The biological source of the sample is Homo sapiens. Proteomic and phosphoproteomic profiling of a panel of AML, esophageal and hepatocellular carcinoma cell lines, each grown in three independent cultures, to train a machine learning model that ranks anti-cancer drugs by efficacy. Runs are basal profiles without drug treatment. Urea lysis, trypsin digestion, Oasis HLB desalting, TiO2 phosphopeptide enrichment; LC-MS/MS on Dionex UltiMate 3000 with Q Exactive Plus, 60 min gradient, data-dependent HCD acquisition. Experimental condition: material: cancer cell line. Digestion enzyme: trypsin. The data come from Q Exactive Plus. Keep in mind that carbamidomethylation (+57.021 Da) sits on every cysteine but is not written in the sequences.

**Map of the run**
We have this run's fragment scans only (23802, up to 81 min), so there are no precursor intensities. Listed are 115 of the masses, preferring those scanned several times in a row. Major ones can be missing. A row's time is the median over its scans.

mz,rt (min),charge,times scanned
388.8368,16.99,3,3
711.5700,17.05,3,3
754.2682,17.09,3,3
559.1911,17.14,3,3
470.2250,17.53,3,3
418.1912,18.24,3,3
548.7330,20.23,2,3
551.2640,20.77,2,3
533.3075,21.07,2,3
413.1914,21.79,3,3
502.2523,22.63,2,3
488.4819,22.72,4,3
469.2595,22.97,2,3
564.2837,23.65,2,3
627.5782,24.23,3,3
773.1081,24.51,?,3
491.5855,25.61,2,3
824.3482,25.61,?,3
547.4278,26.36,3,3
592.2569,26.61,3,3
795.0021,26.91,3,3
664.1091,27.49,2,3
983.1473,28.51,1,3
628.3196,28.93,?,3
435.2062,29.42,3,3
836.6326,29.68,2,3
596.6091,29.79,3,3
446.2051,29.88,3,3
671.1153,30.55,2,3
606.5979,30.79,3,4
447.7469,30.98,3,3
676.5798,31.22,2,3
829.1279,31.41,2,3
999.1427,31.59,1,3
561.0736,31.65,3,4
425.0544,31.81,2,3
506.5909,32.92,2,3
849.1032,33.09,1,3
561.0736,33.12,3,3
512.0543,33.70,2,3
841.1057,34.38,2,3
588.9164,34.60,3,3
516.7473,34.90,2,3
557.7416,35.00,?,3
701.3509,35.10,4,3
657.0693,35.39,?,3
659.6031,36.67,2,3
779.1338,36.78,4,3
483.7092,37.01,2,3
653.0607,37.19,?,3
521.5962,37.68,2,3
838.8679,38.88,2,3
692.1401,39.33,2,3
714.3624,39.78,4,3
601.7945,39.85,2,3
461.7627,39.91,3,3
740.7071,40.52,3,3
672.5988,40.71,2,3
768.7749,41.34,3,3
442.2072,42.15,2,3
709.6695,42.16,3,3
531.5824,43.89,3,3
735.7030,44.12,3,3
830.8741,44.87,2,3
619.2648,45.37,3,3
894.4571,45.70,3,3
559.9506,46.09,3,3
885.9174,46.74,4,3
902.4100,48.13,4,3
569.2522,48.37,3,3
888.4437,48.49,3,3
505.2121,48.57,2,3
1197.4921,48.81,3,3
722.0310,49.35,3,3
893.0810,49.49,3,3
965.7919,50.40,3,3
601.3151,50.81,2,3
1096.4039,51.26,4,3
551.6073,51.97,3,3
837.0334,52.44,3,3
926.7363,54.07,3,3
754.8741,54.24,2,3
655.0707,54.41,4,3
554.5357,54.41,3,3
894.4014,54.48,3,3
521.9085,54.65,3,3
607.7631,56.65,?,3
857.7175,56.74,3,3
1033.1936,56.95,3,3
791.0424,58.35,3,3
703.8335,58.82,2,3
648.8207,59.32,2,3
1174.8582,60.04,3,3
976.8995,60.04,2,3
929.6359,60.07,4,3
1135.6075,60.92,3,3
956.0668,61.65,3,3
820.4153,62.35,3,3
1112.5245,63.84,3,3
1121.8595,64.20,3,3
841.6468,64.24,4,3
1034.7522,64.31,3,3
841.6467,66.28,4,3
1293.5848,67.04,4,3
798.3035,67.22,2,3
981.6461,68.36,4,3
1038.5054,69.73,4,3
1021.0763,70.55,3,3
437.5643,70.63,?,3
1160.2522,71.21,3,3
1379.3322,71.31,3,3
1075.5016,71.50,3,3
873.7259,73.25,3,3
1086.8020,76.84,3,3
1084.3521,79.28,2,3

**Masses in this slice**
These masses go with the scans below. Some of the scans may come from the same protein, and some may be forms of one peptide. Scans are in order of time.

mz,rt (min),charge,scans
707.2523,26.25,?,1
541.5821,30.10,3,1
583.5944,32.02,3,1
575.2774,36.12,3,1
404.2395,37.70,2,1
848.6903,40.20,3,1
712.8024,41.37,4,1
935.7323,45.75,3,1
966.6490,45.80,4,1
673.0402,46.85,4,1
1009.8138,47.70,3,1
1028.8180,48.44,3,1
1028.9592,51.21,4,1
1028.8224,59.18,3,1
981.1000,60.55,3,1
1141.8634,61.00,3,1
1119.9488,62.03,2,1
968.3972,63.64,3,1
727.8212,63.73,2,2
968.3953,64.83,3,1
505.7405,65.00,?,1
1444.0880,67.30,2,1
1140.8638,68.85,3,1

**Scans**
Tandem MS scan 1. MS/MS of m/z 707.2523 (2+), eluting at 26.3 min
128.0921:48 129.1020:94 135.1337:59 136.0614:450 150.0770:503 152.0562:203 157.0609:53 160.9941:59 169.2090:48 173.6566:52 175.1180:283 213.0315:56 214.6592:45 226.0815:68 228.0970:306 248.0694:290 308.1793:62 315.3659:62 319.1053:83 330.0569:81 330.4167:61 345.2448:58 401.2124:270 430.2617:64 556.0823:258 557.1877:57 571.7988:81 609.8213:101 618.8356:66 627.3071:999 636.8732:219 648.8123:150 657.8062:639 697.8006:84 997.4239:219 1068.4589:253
Matched peaks: y1 175.1180 | b2 248.0694 | b3 319.1053 | y3 401.2124 | y5 627.3071 | y9-98 997.4239 | y10-98 1068.4589
Peptide: SCAADS[+79.9663]DPEPER, 0.85; none of these, 0.15

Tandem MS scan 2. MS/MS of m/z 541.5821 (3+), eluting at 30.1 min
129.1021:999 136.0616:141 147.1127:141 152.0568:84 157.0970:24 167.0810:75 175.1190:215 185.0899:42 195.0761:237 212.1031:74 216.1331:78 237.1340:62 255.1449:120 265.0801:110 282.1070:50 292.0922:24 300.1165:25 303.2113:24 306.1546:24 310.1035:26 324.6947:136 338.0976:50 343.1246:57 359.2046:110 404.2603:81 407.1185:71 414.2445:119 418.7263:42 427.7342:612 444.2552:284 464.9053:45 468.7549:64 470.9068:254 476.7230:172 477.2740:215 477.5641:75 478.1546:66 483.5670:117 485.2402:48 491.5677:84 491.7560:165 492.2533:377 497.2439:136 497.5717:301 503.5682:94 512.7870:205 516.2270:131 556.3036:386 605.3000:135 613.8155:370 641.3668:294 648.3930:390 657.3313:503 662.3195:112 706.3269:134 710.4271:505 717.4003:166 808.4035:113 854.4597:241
Matched peaks: y1 175.1190 | b2-17 195.0761 | b2 212.1031 | internal VH 237.1340 | b3-17 282.1070 | internal PSD 300.1165 | y2 303.2113 | y5^2 324.6947 | y6-98^2 359.2046 | y3 404.2603 | y7-98^2 427.7342 | y7^2 476.7230 | y8-98^2 477.2740 | y13^3 503.5682 | y9-98^2 512.7870 | y10-98^2 556.3036 | y10^2 605.3000 | y11-98^2 613.8155 | y5 648.3930 | y12-98^2 657.3313 | y12^2 706.3269 | y6-98 717.4003 | y7-98 854.4597
Peptide: NPSDSAVHS[+79.9663]PFTKR, 0.99

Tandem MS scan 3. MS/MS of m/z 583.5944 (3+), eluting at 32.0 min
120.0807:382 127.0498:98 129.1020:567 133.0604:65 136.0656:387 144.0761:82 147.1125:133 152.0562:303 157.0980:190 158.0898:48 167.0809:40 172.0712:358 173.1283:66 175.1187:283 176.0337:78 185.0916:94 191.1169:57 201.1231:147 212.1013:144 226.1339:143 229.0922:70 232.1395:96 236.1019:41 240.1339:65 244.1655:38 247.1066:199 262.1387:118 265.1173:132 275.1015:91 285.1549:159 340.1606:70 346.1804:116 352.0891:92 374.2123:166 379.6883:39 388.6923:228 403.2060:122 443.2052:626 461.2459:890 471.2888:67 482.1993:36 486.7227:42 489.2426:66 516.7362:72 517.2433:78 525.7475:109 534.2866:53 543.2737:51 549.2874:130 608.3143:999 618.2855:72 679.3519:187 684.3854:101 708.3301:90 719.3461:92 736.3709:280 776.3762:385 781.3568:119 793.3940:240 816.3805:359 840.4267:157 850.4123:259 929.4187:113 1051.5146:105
Matched peaks: Imm-F 120.0807 | a2 129.1020 | internal GN-28 144.0761 | b2 157.0980 | y1-17 158.0898 | internal GN 172.0712 | y1 175.1187 | internal NN 229.0922 | y3 374.2123 | y4 461.2459 | b6-17 482.1993 | y5 608.3143 | y6 679.3519 | y7-17 719.3461 | y7 736.3709 | y8 793.3940 | y9 850.4123
Peptide: GVGGNNGGN[+0.9840]GNGGGAFSQAR, 0.35; GVGGNNGGNGN[+0.9840]GGGAFSQAR, 0.25; GVGGNN[+0.9840]GGNGNGGGAFSQAR, 0.25; none of these, 0.15

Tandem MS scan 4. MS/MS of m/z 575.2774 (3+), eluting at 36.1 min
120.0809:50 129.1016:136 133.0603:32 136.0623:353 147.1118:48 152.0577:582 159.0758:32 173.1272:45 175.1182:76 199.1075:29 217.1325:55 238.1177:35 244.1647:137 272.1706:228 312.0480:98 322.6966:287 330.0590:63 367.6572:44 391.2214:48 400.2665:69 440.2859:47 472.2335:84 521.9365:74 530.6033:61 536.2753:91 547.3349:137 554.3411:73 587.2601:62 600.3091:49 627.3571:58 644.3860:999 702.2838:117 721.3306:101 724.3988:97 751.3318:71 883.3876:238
Matched peaks: Imm-F 120.0809 | y1 175.1182 | internal PT 199.1075 | y2 272.1706 | y5^2 322.6966 | y3 400.2665 | y4 547.3349 | y11-17^2 600.3091 | y5-17 627.3571 | y5 644.3860 | b9-98 883.3876
Peptide: T[+79.9663]PTQTNGSNVPFKPR, 0.50; TPTQTNGS[+79.9663]NVPFKPR, 0.20; TPT[+79.9663]QTNGSNVPFKPR, 0.10; TPTQT[+79.9663]NGSNVPFKPR, 0.10
The peaks do not settle the modification site.

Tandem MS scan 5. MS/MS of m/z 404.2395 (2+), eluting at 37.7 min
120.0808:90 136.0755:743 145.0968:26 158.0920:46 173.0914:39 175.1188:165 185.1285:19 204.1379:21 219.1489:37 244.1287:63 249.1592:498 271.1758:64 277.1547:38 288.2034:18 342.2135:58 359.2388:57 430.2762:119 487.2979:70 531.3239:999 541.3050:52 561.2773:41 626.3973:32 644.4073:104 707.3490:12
Matched peaks: Imm-Y 136.0755 | internal TA-28 145.0968 | y1-17 158.0920 | internal TA 173.0914 | y1 175.1188 | internal AL 185.1285 | internal TAA 244.1287 | a2 249.1592 | y2-17 271.1758 | b2 277.1547 | y2 288.2034 | y3-17 342.2135 | y3 359.2388 | y4 430.2762 | y5 531.3239 | y6-18 626.3973 | y6 644.4073
Peptide: YITAALR, 0.99

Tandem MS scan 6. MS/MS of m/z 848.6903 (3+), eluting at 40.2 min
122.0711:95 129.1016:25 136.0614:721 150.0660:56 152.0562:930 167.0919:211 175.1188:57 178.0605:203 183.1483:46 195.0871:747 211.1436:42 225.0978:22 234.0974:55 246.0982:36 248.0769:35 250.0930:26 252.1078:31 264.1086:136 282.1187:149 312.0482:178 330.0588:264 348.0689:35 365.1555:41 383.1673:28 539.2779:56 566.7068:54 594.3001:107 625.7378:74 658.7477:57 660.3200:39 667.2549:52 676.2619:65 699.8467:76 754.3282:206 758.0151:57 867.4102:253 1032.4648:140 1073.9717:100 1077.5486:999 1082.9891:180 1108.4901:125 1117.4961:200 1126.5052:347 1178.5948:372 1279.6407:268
Matched peaks: a2 167.0919 | y1 175.1188 | internal PI-28 183.1483 | b2 195.0871 | internal PI 211.1436 | internal HS 225.0978 | internal NH 252.1078 | b3-18 264.1086 | b3 282.1187 | b4-18 365.1555 | b4 383.1673 | y9^2 539.2779 | y5 594.3001 | y12-18^2 699.8467 | y6 754.3282 | y7 867.4102 | y18-98^2 1032.4648 | y9 1077.5486 | y19-98^2 1082.9891 | y20-98^2 1126.5052 | y10 1178.5948 | y11 1279.6407
Peptide: GHSTGYES[+79.9663]DNHTTPILCGAQYR, 0.70; GHSTGYESDNHT[+79.9663]TPILCGAQYR, 0.10; GHSTGYESDNHTT[+79.9663]PILCGAQYR, 0.05
The peaks do not settle the modification site.

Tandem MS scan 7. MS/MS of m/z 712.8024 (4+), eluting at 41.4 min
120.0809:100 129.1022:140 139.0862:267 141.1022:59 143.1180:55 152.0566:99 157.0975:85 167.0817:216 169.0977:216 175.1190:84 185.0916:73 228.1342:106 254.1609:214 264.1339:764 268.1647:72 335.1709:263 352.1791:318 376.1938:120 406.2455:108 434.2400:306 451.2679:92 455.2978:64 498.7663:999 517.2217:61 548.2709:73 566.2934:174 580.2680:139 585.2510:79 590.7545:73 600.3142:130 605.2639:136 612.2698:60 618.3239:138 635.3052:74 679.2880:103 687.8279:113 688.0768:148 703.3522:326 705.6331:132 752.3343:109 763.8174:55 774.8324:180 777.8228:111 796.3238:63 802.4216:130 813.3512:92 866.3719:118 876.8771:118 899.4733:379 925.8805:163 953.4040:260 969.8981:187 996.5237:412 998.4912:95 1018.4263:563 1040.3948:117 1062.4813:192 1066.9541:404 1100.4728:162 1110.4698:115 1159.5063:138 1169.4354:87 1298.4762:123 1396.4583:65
Matched peaks: Imm-F 120.0809 | internal PA-28 141.1022 | internal PS-28 157.0975 | b2-98 167.0817 | internal PA 169.0977 | y1 175.1190 | internal PS 185.0916 | b3-98 264.1339 | internal PAV 268.1647 | b4-98 335.1709 | y3 376.1938 | b5-98 434.2400 | internal PPSSTD 585.2510 | y5 605.2639 | b7-98 618.3239 | y18^3 679.2880 | y6 752.3343 | y13^2 774.8324 | b8 813.3512 | y7 866.3719 | y8 953.4040 | y17^2 969.8981 | y18^2 1018.4263 | y19^2 1066.9541 | y9 1100.4728 | y20^2 1110.4698
Peptide: S[+79.9663]PPAVPSPPSSTDHSSHFSNFNDNSR, 0.98

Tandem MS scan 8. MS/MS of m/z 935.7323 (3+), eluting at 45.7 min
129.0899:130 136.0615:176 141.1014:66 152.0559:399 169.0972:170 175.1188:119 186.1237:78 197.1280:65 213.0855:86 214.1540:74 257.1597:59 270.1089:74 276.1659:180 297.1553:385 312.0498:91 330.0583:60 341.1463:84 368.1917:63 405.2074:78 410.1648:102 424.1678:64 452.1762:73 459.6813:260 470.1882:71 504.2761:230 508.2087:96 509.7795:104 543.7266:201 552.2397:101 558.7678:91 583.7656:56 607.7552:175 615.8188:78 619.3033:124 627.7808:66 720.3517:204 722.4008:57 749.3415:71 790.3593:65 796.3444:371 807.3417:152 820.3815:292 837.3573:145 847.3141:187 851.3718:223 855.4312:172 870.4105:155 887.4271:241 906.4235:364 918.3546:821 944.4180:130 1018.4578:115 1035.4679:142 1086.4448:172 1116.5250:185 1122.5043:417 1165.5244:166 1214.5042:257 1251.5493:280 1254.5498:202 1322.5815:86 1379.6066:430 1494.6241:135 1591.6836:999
Matched peaks: internal AP-28 141.1014 | internal AP 169.0972 | y1 175.1188 | internal PD 213.0855 | internal PDG 270.1089 | y2 276.1659 | internal PAQ 297.1553 | internal QPD 341.1463 | internal APAQ 368.1917 | y3 405.2074 | b6^2 424.1678 | b7^2 459.6813 | internal PDGAE 470.1882 | y4 504.2761 | b8^2 508.2087 | b9^2 543.7266 | b10-98^2 558.7678 | b10^2 607.7552 | y5 619.3033 | y6 720.3517 | b6-98 749.3415 | y14^2 796.3444 | b7-98 820.3815 | b6 847.3141 | y15-18^2 851.3718 | y7 906.4235 | b7 918.3546 | y17^2 944.4180 | y8 1035.4679 | b9 1086.4448 | b10-98 1116.5250 | y9 1122.5043 | b10 1214.5042 | y10 1251.5493 | y11 1322.5815 | y12 1379.6066 | y13 1494.6241 | y14 1591.6836
Peptide: RRS[+79.9663]S[+79.9663]TVAPAQPDGAESEWTDVETR, 0.55; RRSS[+79.9663]T[+79.9663]VAPAQPDGAESEWTDVETR, 0.20; RRS[+79.9663]ST[+79.9663]VAPAQPDGAESEWTDVETR, 0.20
The peaks do not settle the modification site.

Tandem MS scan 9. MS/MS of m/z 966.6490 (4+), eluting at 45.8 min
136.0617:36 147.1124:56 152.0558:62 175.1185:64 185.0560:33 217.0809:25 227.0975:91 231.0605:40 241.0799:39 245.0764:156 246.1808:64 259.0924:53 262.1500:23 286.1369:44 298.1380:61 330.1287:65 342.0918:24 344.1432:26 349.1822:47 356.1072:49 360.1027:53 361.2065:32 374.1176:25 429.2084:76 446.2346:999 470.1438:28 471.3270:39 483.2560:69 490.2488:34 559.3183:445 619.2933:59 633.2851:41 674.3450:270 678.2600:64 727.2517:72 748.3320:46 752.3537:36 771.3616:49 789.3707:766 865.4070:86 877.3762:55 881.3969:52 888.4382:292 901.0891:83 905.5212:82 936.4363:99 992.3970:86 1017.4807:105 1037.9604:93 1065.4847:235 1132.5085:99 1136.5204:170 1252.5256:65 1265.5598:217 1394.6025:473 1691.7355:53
Matched peaks: y1 175.1185 | internal ED-28 217.0809 | internal DD 231.0605 | internal EE-18 241.0799 | internal ED 245.0764 | internal EE 259.0924 | y2 262.1500 | b3 286.1369 | internal PEA 298.1380 | internal EAE 330.1287 | internal EDD-18 342.0918 | internal DEV 344.1432 | y3 349.1822 | internal EDE-18 356.1072 | internal EDD 360.1027 | internal EDE 374.1176 | y4-17 429.2084 | y4 446.2346 | internal PEAGK 483.2560 | y5 559.3183 | b12^2 633.2851 | y6 674.3450 | y7-18 771.3616 | y7 789.3707 | b8 865.4070 | y8 888.4382 | b9 936.4363 | y9 1017.4807 | b20-98^2 1037.9604 | b10 1065.4847 | y10 1132.5085 | b11 1136.5204 | b12 1265.5598 | b13 1394.6025 | b16 1691.7355
Peptide: ADVLEAHEAEAEEPEAGKS[+79.9663]EAEDDEDEVDDLPSSR, 0.99

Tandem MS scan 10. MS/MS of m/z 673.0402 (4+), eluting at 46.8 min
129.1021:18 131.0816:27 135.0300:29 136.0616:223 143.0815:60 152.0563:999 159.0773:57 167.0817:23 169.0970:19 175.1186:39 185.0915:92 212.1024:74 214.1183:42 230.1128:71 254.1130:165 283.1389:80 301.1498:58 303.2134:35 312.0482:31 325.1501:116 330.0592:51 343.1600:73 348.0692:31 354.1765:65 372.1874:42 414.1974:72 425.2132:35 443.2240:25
Matched peaks: no ion series assigned
Peptide: unknown

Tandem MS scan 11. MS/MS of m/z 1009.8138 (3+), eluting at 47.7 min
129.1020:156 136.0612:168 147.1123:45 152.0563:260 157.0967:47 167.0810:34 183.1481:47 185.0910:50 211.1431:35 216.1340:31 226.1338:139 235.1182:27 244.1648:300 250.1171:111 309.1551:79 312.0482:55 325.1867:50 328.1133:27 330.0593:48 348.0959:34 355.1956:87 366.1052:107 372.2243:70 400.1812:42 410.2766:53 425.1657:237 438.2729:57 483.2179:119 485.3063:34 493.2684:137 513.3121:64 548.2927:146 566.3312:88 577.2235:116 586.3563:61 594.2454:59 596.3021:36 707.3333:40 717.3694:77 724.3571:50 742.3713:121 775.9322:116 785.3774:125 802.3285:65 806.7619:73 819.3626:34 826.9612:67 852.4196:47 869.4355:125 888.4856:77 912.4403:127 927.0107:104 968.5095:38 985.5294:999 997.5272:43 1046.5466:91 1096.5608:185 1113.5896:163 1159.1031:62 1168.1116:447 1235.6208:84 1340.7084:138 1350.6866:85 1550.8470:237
Matched peaks: y1-18 129.1020 | y1 147.1123 | internal PL-28 183.1481 | a2 185.0910 | internal PL 211.1431 | internal SK 216.1340 | y2 244.1648 | internal PLGG 325.1867 | b3 328.1133 | internal PST[+79.9663]-18 348.0959 | y3-17 355.1956 | internal PST[+79.9663] 366.1052 | y3 372.2243 | internal QPSS 400.1812 | b4 425.1657 | internal PLGGI 438.2729 | internal PQQE 483.2179 | y4 485.3063 | y9^2 493.2684 | y10-18^2 548.2927 | internal PLGGIQ 566.3312 | y5 586.3563 | y15^2 775.9322 | y8 888.4856 | y18^2 927.0107 | y9-17 968.5095 | y9 985.5294 | y20-18^2 1046.5466 | y10-17 1096.5608 | y10 1113.5896 | y22-18^2 1159.1031 | y22^2 1168.1116 | y13 1340.7084 | y15 1550.8470
Peptide: [-17.0265]-QTDPST[+79.9663]PQQESSKPLGGIQPSSQTIQPK, 0.55; [-17.0265]-QTDPS[+79.9663]TPQQESSKPLGGIQPSSQTIQPK, 0.40
The peaks do not settle the modification site.

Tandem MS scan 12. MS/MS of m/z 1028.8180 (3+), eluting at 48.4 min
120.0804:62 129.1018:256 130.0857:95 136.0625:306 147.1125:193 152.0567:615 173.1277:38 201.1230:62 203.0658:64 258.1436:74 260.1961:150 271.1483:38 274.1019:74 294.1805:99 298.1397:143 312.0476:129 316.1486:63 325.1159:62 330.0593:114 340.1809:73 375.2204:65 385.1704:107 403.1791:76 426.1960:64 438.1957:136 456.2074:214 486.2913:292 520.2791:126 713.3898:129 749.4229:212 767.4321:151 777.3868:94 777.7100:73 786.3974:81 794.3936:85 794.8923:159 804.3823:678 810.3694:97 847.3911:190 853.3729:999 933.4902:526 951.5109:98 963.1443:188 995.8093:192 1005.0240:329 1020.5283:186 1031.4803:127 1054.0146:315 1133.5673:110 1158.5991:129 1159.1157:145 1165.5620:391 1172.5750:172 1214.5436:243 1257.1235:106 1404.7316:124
Matched peaks: y1-18 129.1018 | y1-17 130.0857 | y1 147.1125 | b2 203.0658 | y2-18 258.1436 | b3-18 298.1397 | b3 316.1486 | b4-18 385.1704 | b4 403.1791 | b5-18 456.2074 | y4 486.2913 | y7-98 749.4229 | b16-98^2 786.3974 | y7 847.3911 | y10-98 1020.5283 | y9 1031.4803 | b12-98 1172.5750 | y24-98^2 1257.1235 | y14-98 1404.7316
Peptide: DSISAVSSEKVS[+79.9663]PSKSPSLSPSPPS[+79.9663]PLEK, 0.40; DSISAVS[+79.9663]SEKVSPSKSPSLSPSPPS[+79.9663]PLEK, 0.15; DSISAVSS[+79.9663]EKVSPSKSPSLSPSPPS[+79.9663]PLEK, 0.10; DSISAVSSEKVS[+79.9663]PSKSPSLSPS[+79.9663]PPSPLEK, 0.05; none of these, 0.30
The peaks do not settle the modification site.

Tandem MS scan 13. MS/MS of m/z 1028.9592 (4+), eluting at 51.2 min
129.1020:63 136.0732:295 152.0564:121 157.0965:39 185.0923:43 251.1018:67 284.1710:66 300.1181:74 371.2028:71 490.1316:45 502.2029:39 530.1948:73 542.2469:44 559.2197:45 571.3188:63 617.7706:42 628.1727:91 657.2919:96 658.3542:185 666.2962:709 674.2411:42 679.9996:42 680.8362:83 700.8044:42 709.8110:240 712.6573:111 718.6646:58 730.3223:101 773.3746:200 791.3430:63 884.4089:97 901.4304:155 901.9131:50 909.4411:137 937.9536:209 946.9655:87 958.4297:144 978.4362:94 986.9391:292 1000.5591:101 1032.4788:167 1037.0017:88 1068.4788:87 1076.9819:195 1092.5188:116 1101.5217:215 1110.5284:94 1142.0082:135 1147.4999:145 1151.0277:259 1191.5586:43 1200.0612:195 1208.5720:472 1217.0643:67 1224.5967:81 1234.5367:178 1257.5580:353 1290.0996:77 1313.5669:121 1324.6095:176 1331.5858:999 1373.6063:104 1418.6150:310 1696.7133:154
Matched peaks: y1-18 129.1020 | Imm-Y 136.0732 | internal VG 157.0965 | internal SP 185.0923 | internal YS 251.1018 | y2 284.1710 | internal PSD 300.1181 | y3 371.2028 | b4-18 490.1316 | internal PTEVD 542.2469 | internal PSDMQ 559.2197 | y5 571.3188 | y11^2 617.7706 | b5-17 628.1727 | y12-18^2 657.2919 | y6 658.3542 | y12^2 666.2962 | internal PSDMQD 674.2411 | y13-18^2 700.8044 | y13^2 709.8110 | b14-17^2 730.3223 | y7 773.3746 | y14^2 791.3430 | y8-17 884.4089 | y8 901.4304 | b17-17^2 901.9131 | b19-98^2 946.9655 | b18-18^2 958.4297 | b19-18^2 986.9391 | y9 1032.4788 | b22-98^2 1110.5284 | y10 1147.4999 | b23-18^2 1200.0612 | y11 1234.5367 | b24-18^2 1257.5580 | y12-18 1313.5669 | y12 1331.5858 | y13 1418.6150 | y15 1696.7133
Peptide: QS[+79.9663]PDHPTVGAGVLHITENGPTEVDYSPSDMQDSSLSHK, 0.90

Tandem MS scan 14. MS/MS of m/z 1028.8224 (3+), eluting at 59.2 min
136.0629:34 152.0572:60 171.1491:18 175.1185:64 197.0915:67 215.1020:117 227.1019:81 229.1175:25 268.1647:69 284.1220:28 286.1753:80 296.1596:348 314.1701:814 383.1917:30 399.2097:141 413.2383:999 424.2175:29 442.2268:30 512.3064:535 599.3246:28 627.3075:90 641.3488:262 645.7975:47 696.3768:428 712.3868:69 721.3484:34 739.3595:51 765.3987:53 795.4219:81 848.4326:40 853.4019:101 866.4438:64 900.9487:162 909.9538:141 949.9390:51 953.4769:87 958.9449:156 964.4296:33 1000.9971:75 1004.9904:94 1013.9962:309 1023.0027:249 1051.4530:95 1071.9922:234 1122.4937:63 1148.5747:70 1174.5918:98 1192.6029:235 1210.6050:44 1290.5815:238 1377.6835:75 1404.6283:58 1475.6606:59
Matched peaks: y1 175.1185 | b2-18 197.0915 | b2 215.1020 | internal EP 227.1019 | internal VE 229.1175 | a3 286.1753 | b3-18 296.1596 | b3 314.1701 | y3 399.2097 | b4 413.2383 | internal PSGSI 442.2268 | b5 512.3064 | y5 599.3246 | b6 641.3488 | y12^2 645.7975 | y6 696.3768 | b7 712.3868 | y7-98 765.3987 | b8-18 795.4219 | y8-98 866.4438 | y19-98^2 909.9538 | y19-18^2 949.9390 | y9-98 953.4769 | y19^2 958.9449 | y8 964.4296 | y21-98^2 1023.0027 | y9 1051.4530 | y21^2 1071.9922 | y10 1122.4937 | y12-98 1192.6029 | y12 1290.5815 | y14-98 1377.6835 | y13 1404.6283 | y14 1475.6606
Peptide: [+42.0106]-ATVVVEATEPEPSGSIANPAASTS[+79.9663]PSLSHR, 0.98

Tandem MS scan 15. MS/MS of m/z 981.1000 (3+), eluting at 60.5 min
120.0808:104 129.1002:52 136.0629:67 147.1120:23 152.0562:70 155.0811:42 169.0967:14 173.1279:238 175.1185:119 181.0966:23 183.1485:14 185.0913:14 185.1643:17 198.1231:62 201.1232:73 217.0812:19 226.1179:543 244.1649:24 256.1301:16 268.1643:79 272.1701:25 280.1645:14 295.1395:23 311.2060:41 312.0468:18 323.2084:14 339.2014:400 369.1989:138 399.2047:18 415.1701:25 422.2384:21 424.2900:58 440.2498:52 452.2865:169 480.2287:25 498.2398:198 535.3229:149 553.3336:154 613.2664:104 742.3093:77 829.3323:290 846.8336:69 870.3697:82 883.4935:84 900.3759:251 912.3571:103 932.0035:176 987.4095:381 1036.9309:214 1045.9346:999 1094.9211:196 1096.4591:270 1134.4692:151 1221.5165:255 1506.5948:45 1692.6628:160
Matched peaks: Imm-F 120.0808 | internal PG 155.0811 | a2 173.1279 | y1 175.1185 | internal PQ-28 198.1231 | b2 201.1232 | internal ES 217.0812 | internal PQ 226.1179 | internal TPG 256.1301 | internal PGL 268.1643 | b3-18 280.1645 | internal PQL 339.2014 | y3 369.1989 | internal PGLM 399.2047 | y7^2 415.1701 | internal PQLL 452.2865 | y4-18 480.2287 | y4 498.2398 | internal PQLLT 553.3336 | y5 613.2664 | y6 742.3093 | y7 829.3323 | y16-98^2 846.8336 | y8 900.3759 | y17-98^2 912.3571 | y9 987.4095 | y20-98^2 1045.9346 | y20^2 1094.9211 | y21-98^2 1096.4591 | y10 1134.4692 | y11 1221.5165 | y14-98 1506.5948 | y16-98 1692.6628
Peptide: TVPQLLTPGLMGESS[+79.9663]ESFSASEDEGHR, 0.50; TVPQLLTPGLMGES[+79.9663]SESFSASEDEGHR, 0.45
The peaks do not settle the modification site.

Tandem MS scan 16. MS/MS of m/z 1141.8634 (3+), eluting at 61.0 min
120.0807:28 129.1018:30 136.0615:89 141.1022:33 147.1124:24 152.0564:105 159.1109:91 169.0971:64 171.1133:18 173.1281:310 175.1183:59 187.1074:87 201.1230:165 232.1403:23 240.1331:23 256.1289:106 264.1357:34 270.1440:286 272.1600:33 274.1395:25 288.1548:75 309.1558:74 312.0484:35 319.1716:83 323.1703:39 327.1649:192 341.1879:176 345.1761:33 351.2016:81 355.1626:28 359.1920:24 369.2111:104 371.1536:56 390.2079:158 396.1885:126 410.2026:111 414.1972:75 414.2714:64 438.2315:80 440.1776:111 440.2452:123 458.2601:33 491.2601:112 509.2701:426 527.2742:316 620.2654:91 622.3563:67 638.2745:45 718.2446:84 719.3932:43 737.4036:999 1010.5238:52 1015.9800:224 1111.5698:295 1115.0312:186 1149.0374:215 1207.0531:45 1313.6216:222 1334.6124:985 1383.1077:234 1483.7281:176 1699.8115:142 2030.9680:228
Matched peaks: Imm-F 120.0807 | internal PA-28 141.1022 | internal SV-28 159.1109 | internal PA 169.0971 | internal GL 171.1133 | a2 173.1281 | y1 175.1183 | internal SV 187.1074 | b2 201.1230 | y2 232.1403 | internal PAS 256.1289 | y5^2 264.1357 | b3-18 270.1440 | internal SAL 272.1600 | internal SVS 274.1395 | b3 288.1548 | y3 319.1716 | internal SVSA 345.1761 | internal SALP 369.2111 | internal PASD 371.1536 | y4 390.2079 | y5 527.2742 | y7-18 719.3932 | y7 737.4036 | y9 1010.5238 | y19^2 1015.9800 | y10 1111.5698 | y21^2 1115.0312 | y23-98^2 1207.0531 | y12 1313.6216 | y26-98^2 1334.6124 | y14 1483.7281 | y16 1699.8115 | y19 2030.9680
Peptide: SISVSALPASDS[+79.9663]PTPSFSEGLSDTCIPLHASGR, 0.95

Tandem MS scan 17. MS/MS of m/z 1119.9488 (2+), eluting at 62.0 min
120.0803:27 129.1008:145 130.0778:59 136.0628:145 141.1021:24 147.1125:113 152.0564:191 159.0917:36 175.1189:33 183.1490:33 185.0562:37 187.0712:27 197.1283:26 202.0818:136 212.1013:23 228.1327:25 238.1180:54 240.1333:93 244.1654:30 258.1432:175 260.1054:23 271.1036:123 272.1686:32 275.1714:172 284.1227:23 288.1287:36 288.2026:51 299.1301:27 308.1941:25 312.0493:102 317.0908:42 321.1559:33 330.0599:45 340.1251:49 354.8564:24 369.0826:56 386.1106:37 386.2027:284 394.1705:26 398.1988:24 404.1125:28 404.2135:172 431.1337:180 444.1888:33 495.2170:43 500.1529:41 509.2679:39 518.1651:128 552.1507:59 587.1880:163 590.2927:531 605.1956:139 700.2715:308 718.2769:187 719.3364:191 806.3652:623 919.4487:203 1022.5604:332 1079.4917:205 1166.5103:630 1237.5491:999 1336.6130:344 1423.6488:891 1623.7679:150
Matched peaks: y1-18 129.1008 | y1 147.1125 | Imm-W 159.0917 | b2-17 185.0562 | b2 202.0818 | y2-17 258.1432 | b3-98 271.1036 | y2 275.1714 | b3 369.0826 | y3-18 386.2027 | y3 404.2135 | b4-98 431.1337 | internal WEQ 444.1888 | b5-98 518.1651 | y4 590.2927 | b6-98 605.1956 | b7-98 718.2769 | y5 719.3364 | y6 806.3652 | y7 919.4487 | y9 1166.5103 | y10 1237.5491 | y11 1336.6130 | y12 1423.6488 | y14 1623.7679
Peptide: SNS[+79.9663]CSSISVASCISEWEQK, 0.85; none of these, 0.15

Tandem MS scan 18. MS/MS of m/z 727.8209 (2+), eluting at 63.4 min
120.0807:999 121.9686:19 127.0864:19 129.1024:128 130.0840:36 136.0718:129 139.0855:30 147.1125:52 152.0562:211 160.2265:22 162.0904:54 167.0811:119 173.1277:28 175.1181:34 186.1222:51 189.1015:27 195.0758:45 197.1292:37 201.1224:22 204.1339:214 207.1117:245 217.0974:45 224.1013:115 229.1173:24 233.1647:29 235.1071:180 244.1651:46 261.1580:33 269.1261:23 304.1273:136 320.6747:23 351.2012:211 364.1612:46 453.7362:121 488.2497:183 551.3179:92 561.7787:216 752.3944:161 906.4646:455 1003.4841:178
Matched peaks: Imm-F 120.0807 | y1-18 129.1024 | y1-17 130.0840 | y1 147.1125 | internal SL-28 173.1277 | y2-18 186.1222 | internal SL 201.1224 | y2 204.1339 | a2 207.1117 | b2-18 217.0974 | internal LF-28 233.1647 | b2 235.1071 | internal LF 261.1580 | internal PGN 269.1261 | y3 351.2012 | b3-18 364.1612 | y9^2 453.7362 | y10-98^2 488.2497 | y5 551.3179 | y11-98^2 561.7787 | y7 752.3944 | y9 906.4646
Peptide: FSFS[+79.9663]PGNSSLFGK, 0.99

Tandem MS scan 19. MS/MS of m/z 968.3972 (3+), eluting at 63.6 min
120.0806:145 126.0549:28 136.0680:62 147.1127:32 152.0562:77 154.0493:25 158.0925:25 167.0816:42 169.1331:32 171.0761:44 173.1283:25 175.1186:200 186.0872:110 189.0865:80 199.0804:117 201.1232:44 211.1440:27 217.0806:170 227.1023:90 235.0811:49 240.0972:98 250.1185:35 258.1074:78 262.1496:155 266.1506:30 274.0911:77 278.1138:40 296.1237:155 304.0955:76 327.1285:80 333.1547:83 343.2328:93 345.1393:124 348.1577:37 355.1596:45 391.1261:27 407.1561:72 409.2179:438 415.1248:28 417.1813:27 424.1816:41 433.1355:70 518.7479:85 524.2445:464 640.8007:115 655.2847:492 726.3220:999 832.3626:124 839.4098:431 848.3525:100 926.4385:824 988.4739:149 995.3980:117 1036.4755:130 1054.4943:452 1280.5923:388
Matched peaks: Imm-F 120.0806 | y1-17 158.0925 | internal SI-28 173.1283 | y1 175.1186 | internal GQ 186.0872 | a2 189.0865 | internal SI 201.1232 | b2 217.0806 | internal PE 227.1023 | internal EQ-18 240.0972 | internal EQ 258.1074 | y2 262.1496 | b3-18 327.1285 | internal FGQ 333.1547 | b3 345.1393 | internal M[+15.9949]SI 348.1577 | internal PEQ 355.1596 | y3 409.2179 | y9-18^2 518.7479 | y4 524.2445 | y11^2 640.8007 | y5 655.2847 | y6 726.3220 | y15-98^2 832.3626 | y7 839.4098 | y8 926.4385 | b9 995.3980 | y9-18 1036.4755 | y9 1054.4943 | y11 1280.5923
Peptide: SEQSSM[+15.9949]SIEFGQES[+79.9663]PEQSLAMDFSR, 0.98

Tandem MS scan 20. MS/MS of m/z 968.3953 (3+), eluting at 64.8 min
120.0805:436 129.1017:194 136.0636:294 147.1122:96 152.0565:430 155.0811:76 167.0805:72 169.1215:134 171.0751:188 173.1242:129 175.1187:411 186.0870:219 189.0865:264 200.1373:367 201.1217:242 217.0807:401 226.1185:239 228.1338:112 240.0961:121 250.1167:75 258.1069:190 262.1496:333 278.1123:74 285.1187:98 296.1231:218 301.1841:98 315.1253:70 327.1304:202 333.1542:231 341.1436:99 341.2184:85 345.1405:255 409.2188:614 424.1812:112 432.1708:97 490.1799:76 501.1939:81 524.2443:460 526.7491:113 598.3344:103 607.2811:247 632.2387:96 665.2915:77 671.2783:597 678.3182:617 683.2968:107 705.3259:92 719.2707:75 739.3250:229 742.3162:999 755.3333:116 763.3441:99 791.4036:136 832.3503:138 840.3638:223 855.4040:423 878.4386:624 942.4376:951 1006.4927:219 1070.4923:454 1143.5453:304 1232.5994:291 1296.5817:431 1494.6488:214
The same precursor as scan 19. A modification may sit on another residue here, which would move the fragments between the two sites. The peaks in common include that scan's b2, b3, y1, y2, y3 and y4.
Matched peaks: Imm-F 120.0805 | y1 175.1187 | internal GQ 186.0870 | a2 189.0865 | internal SI 201.1217 | b2 217.0807 | internal EQ-18 240.0961 | internal EQ 258.1069 | y2 262.1496 | b3-18 327.1304 | internal FGQ 333.1542 | b3 345.1405 | y3 409.2188 | b4 432.1708 | b5-18 501.1939 | y4 524.2443 | y9-18^2 526.7491 | y5-64 607.2811 | b6-18 632.2387 | y5 671.2783 | y6-64 678.3182 | b7-18 719.2707 | y6 742.3162 | y7-64 791.4036 | b8-18 832.3503 | y15-98^2 840.3638 | y7 855.4040 | y8-64 878.4386 | y8 942.4376 | y9-64 1006.4927 | y9 1070.4923 | y11 1296.5817 | y13-98 1494.6488
Peptide: SEQSSMSIEFGQES[+79.9663]PEQSLAM[+15.9949]DFSR, 0.95

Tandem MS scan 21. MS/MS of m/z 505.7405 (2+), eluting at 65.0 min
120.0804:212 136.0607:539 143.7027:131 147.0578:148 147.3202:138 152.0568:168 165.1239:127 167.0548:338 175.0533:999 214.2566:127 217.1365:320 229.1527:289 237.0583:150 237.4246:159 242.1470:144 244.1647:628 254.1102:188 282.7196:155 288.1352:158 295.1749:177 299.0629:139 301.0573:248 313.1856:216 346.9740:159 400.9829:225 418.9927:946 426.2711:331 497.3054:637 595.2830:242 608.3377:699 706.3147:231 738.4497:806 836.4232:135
Matched peaks: y2 244.1647
Peptide: VT[+79.9663]KPCTPK, 0.35; VTKPCT[+79.9663]PK, 0.20; none of these, 0.45
The peaks do not settle the modification site.

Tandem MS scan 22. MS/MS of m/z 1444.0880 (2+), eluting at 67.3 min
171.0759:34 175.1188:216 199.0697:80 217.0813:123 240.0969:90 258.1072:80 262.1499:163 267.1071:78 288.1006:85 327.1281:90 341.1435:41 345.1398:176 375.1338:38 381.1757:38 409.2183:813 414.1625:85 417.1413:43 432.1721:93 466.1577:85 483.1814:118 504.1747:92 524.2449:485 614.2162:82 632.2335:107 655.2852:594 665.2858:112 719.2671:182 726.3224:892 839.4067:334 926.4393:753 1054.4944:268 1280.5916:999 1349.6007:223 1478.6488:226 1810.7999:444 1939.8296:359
Compared with scan 20, this peptide measures about 16.00 Da lighter. The peaks in common include scan 20's b2, b3, b4, y1, y2, y3 and y4. Shifted by that mass: that scan's y5 to 655.2852, y6 to 726.3224, y7 to 839.4067, y8 to 926.4393, y9 to 1054.4944.
Matched peaks: y1 175.1188 | b2-18 199.0697 | b2 217.0813 | internal EQ-18 240.0969 | internal EQ 258.1072 | y2 262.1499 | b3-18 327.1281 | b3 345.1398 | y3 409.2183 | b4-18 414.1625 | b4 432.1721 | y4 524.2449 | b6-18 632.2335 | y5 655.2852 | b7-18 719.2671 | y6 726.3224 | y7 839.4067 | y8 926.4393 | y9 1054.4944 | y11 1280.5916 | y12-98 1349.6007 | y13-98 1478.6488 | y16-98 1810.7999 | y17-98 1939.8296
Peptide: SEQSSMSIEFGQES[+79.9663]PEQSLAMDFSR, 0.99

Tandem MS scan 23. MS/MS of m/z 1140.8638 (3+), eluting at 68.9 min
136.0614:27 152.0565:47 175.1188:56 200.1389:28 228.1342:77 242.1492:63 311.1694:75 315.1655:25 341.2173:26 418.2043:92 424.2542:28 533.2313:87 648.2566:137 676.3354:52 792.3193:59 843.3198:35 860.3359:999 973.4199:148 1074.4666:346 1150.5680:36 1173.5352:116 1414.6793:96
Matched peaks: y1 175.1188 | a2 200.1389 | b2 228.1342 | internal IQ 242.1492 | internal PNV 311.1694 | b3 315.1655 | internal LNI 341.2173 | y3 418.2043 | y4 533.2313 | y5 648.2566 | b7 792.3193 | y7 860.3359 | y8 973.4199 | y9 1074.4666 | y10 1173.5352 | y12 1414.6793
Peptide: INSS[+79.9663]PNVNTTASGVEDLNIIQVTIPDDDNER, 0.80; none of these, 0.20

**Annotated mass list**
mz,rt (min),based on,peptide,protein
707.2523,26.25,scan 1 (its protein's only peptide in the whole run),SCAADS[+79.9663]DPEPER,TBX2 (rests on one peptide)
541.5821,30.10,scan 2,NPSDSAVHS[+79.9663]PFTKR,UBAP2L
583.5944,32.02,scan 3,GVGGNNGGN[+0.9840]GNGGGAFSQAR (uncertain),SP1
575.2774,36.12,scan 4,T[+79.9663]PTQTNGSNVPFKPR (site uncertain),GTF2I
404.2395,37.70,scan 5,YITAALR,USP14
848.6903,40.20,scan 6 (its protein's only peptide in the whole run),GHSTGYES[+79.9663]DNHTTPILCGAQYR (site uncertain),WT1 (rests on one peptide)
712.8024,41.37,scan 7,S[+79.9663]PPAVPSPPSSTDHSSHFSNFNDNSR,HELZ
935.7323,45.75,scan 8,RRS[+79.9663]S[+79.9663]TVAPAQPDGAESEWTDVETR (site uncertain),KIF23
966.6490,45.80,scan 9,ADVLEAHEAEAEEPEAGKS[+79.9663]EAEDDEDEVDDLPSSR,KSR1
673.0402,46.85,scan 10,no label,-
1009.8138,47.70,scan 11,[-17.0265]-QTDPST[+79.9663]PQQESSKPLGGIQPSSQTIQPK (site uncertain),CDK13
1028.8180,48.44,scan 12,DSISAVSSEKVS[+79.9663]PSKSPSLSPSPPS[+79.9663]PLEK (only a guess),"MAP1B, if the peptide is right"
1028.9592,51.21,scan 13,QS[+79.9663]PDHPTVGAGVLHITENGPTEVDYSPSDMQDSSLSHK,MAP1B
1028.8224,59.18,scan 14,[+42.0106]-ATVVVEATEPEPSGSIANPAASTS[+79.9663]PSLSHR,MAP1B
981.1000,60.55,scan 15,TVPQLLTPGLMGESS[+79.9663]ESFSASEDEGHR (site uncertain),PHACTR2
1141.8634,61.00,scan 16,SISVSALPASDS[+79.9663]PTPSFSEGLSDTCIPLHASGR,KSR1
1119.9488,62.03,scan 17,SNS[+79.9663]CSSISVASCISEWEQK,KIF23
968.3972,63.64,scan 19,SEQSSM[+15.9949]SIEFGQES[+79.9663]PEQSLAMDFSR,MAP1B
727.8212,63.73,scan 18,FSFS[+79.9663]PGNSSLFGK,NUP50
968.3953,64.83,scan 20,SEQSSMSIEFGQES[+79.9663]PEQSLAM[+15.9949]DFSR,MAP1B
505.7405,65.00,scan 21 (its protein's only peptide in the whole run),VT[+79.9663]KPCTPK (only a guess),"MDK, if the peptide is right (rests on one peptide)"
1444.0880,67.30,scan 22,SEQSSMSIEFGQES[+79.9663]PEQSLAMDFSR,MAP1B
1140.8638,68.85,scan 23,INSS[+79.9663]PNVNTTASGVEDLNIIQVTIPDDDNER (uncertain),"GTF2I, if the peptide is right"

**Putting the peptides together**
- Scans 8 and 17: 2 peptides of Kinesin-like protein KIF23 (KIF23, Q02241). These scans cover residues 714-732 and 909-932 of its 960 residues.
- Scans 9 and 16: 2 peptides of Kinase suppressor of Ras 1 (KSR1, Q8IVT5). These scans cover residues 227-259 and 551-585 of its 923 residues.
- Scans 13, 14, 19, 20 and 22: 3 peptides of Microtubule-associated protein 1B (MAP1B, P46821). These scans cover residues 2-31 and 1640-1702 of its 2468 residues. Scan 12 may belong here too.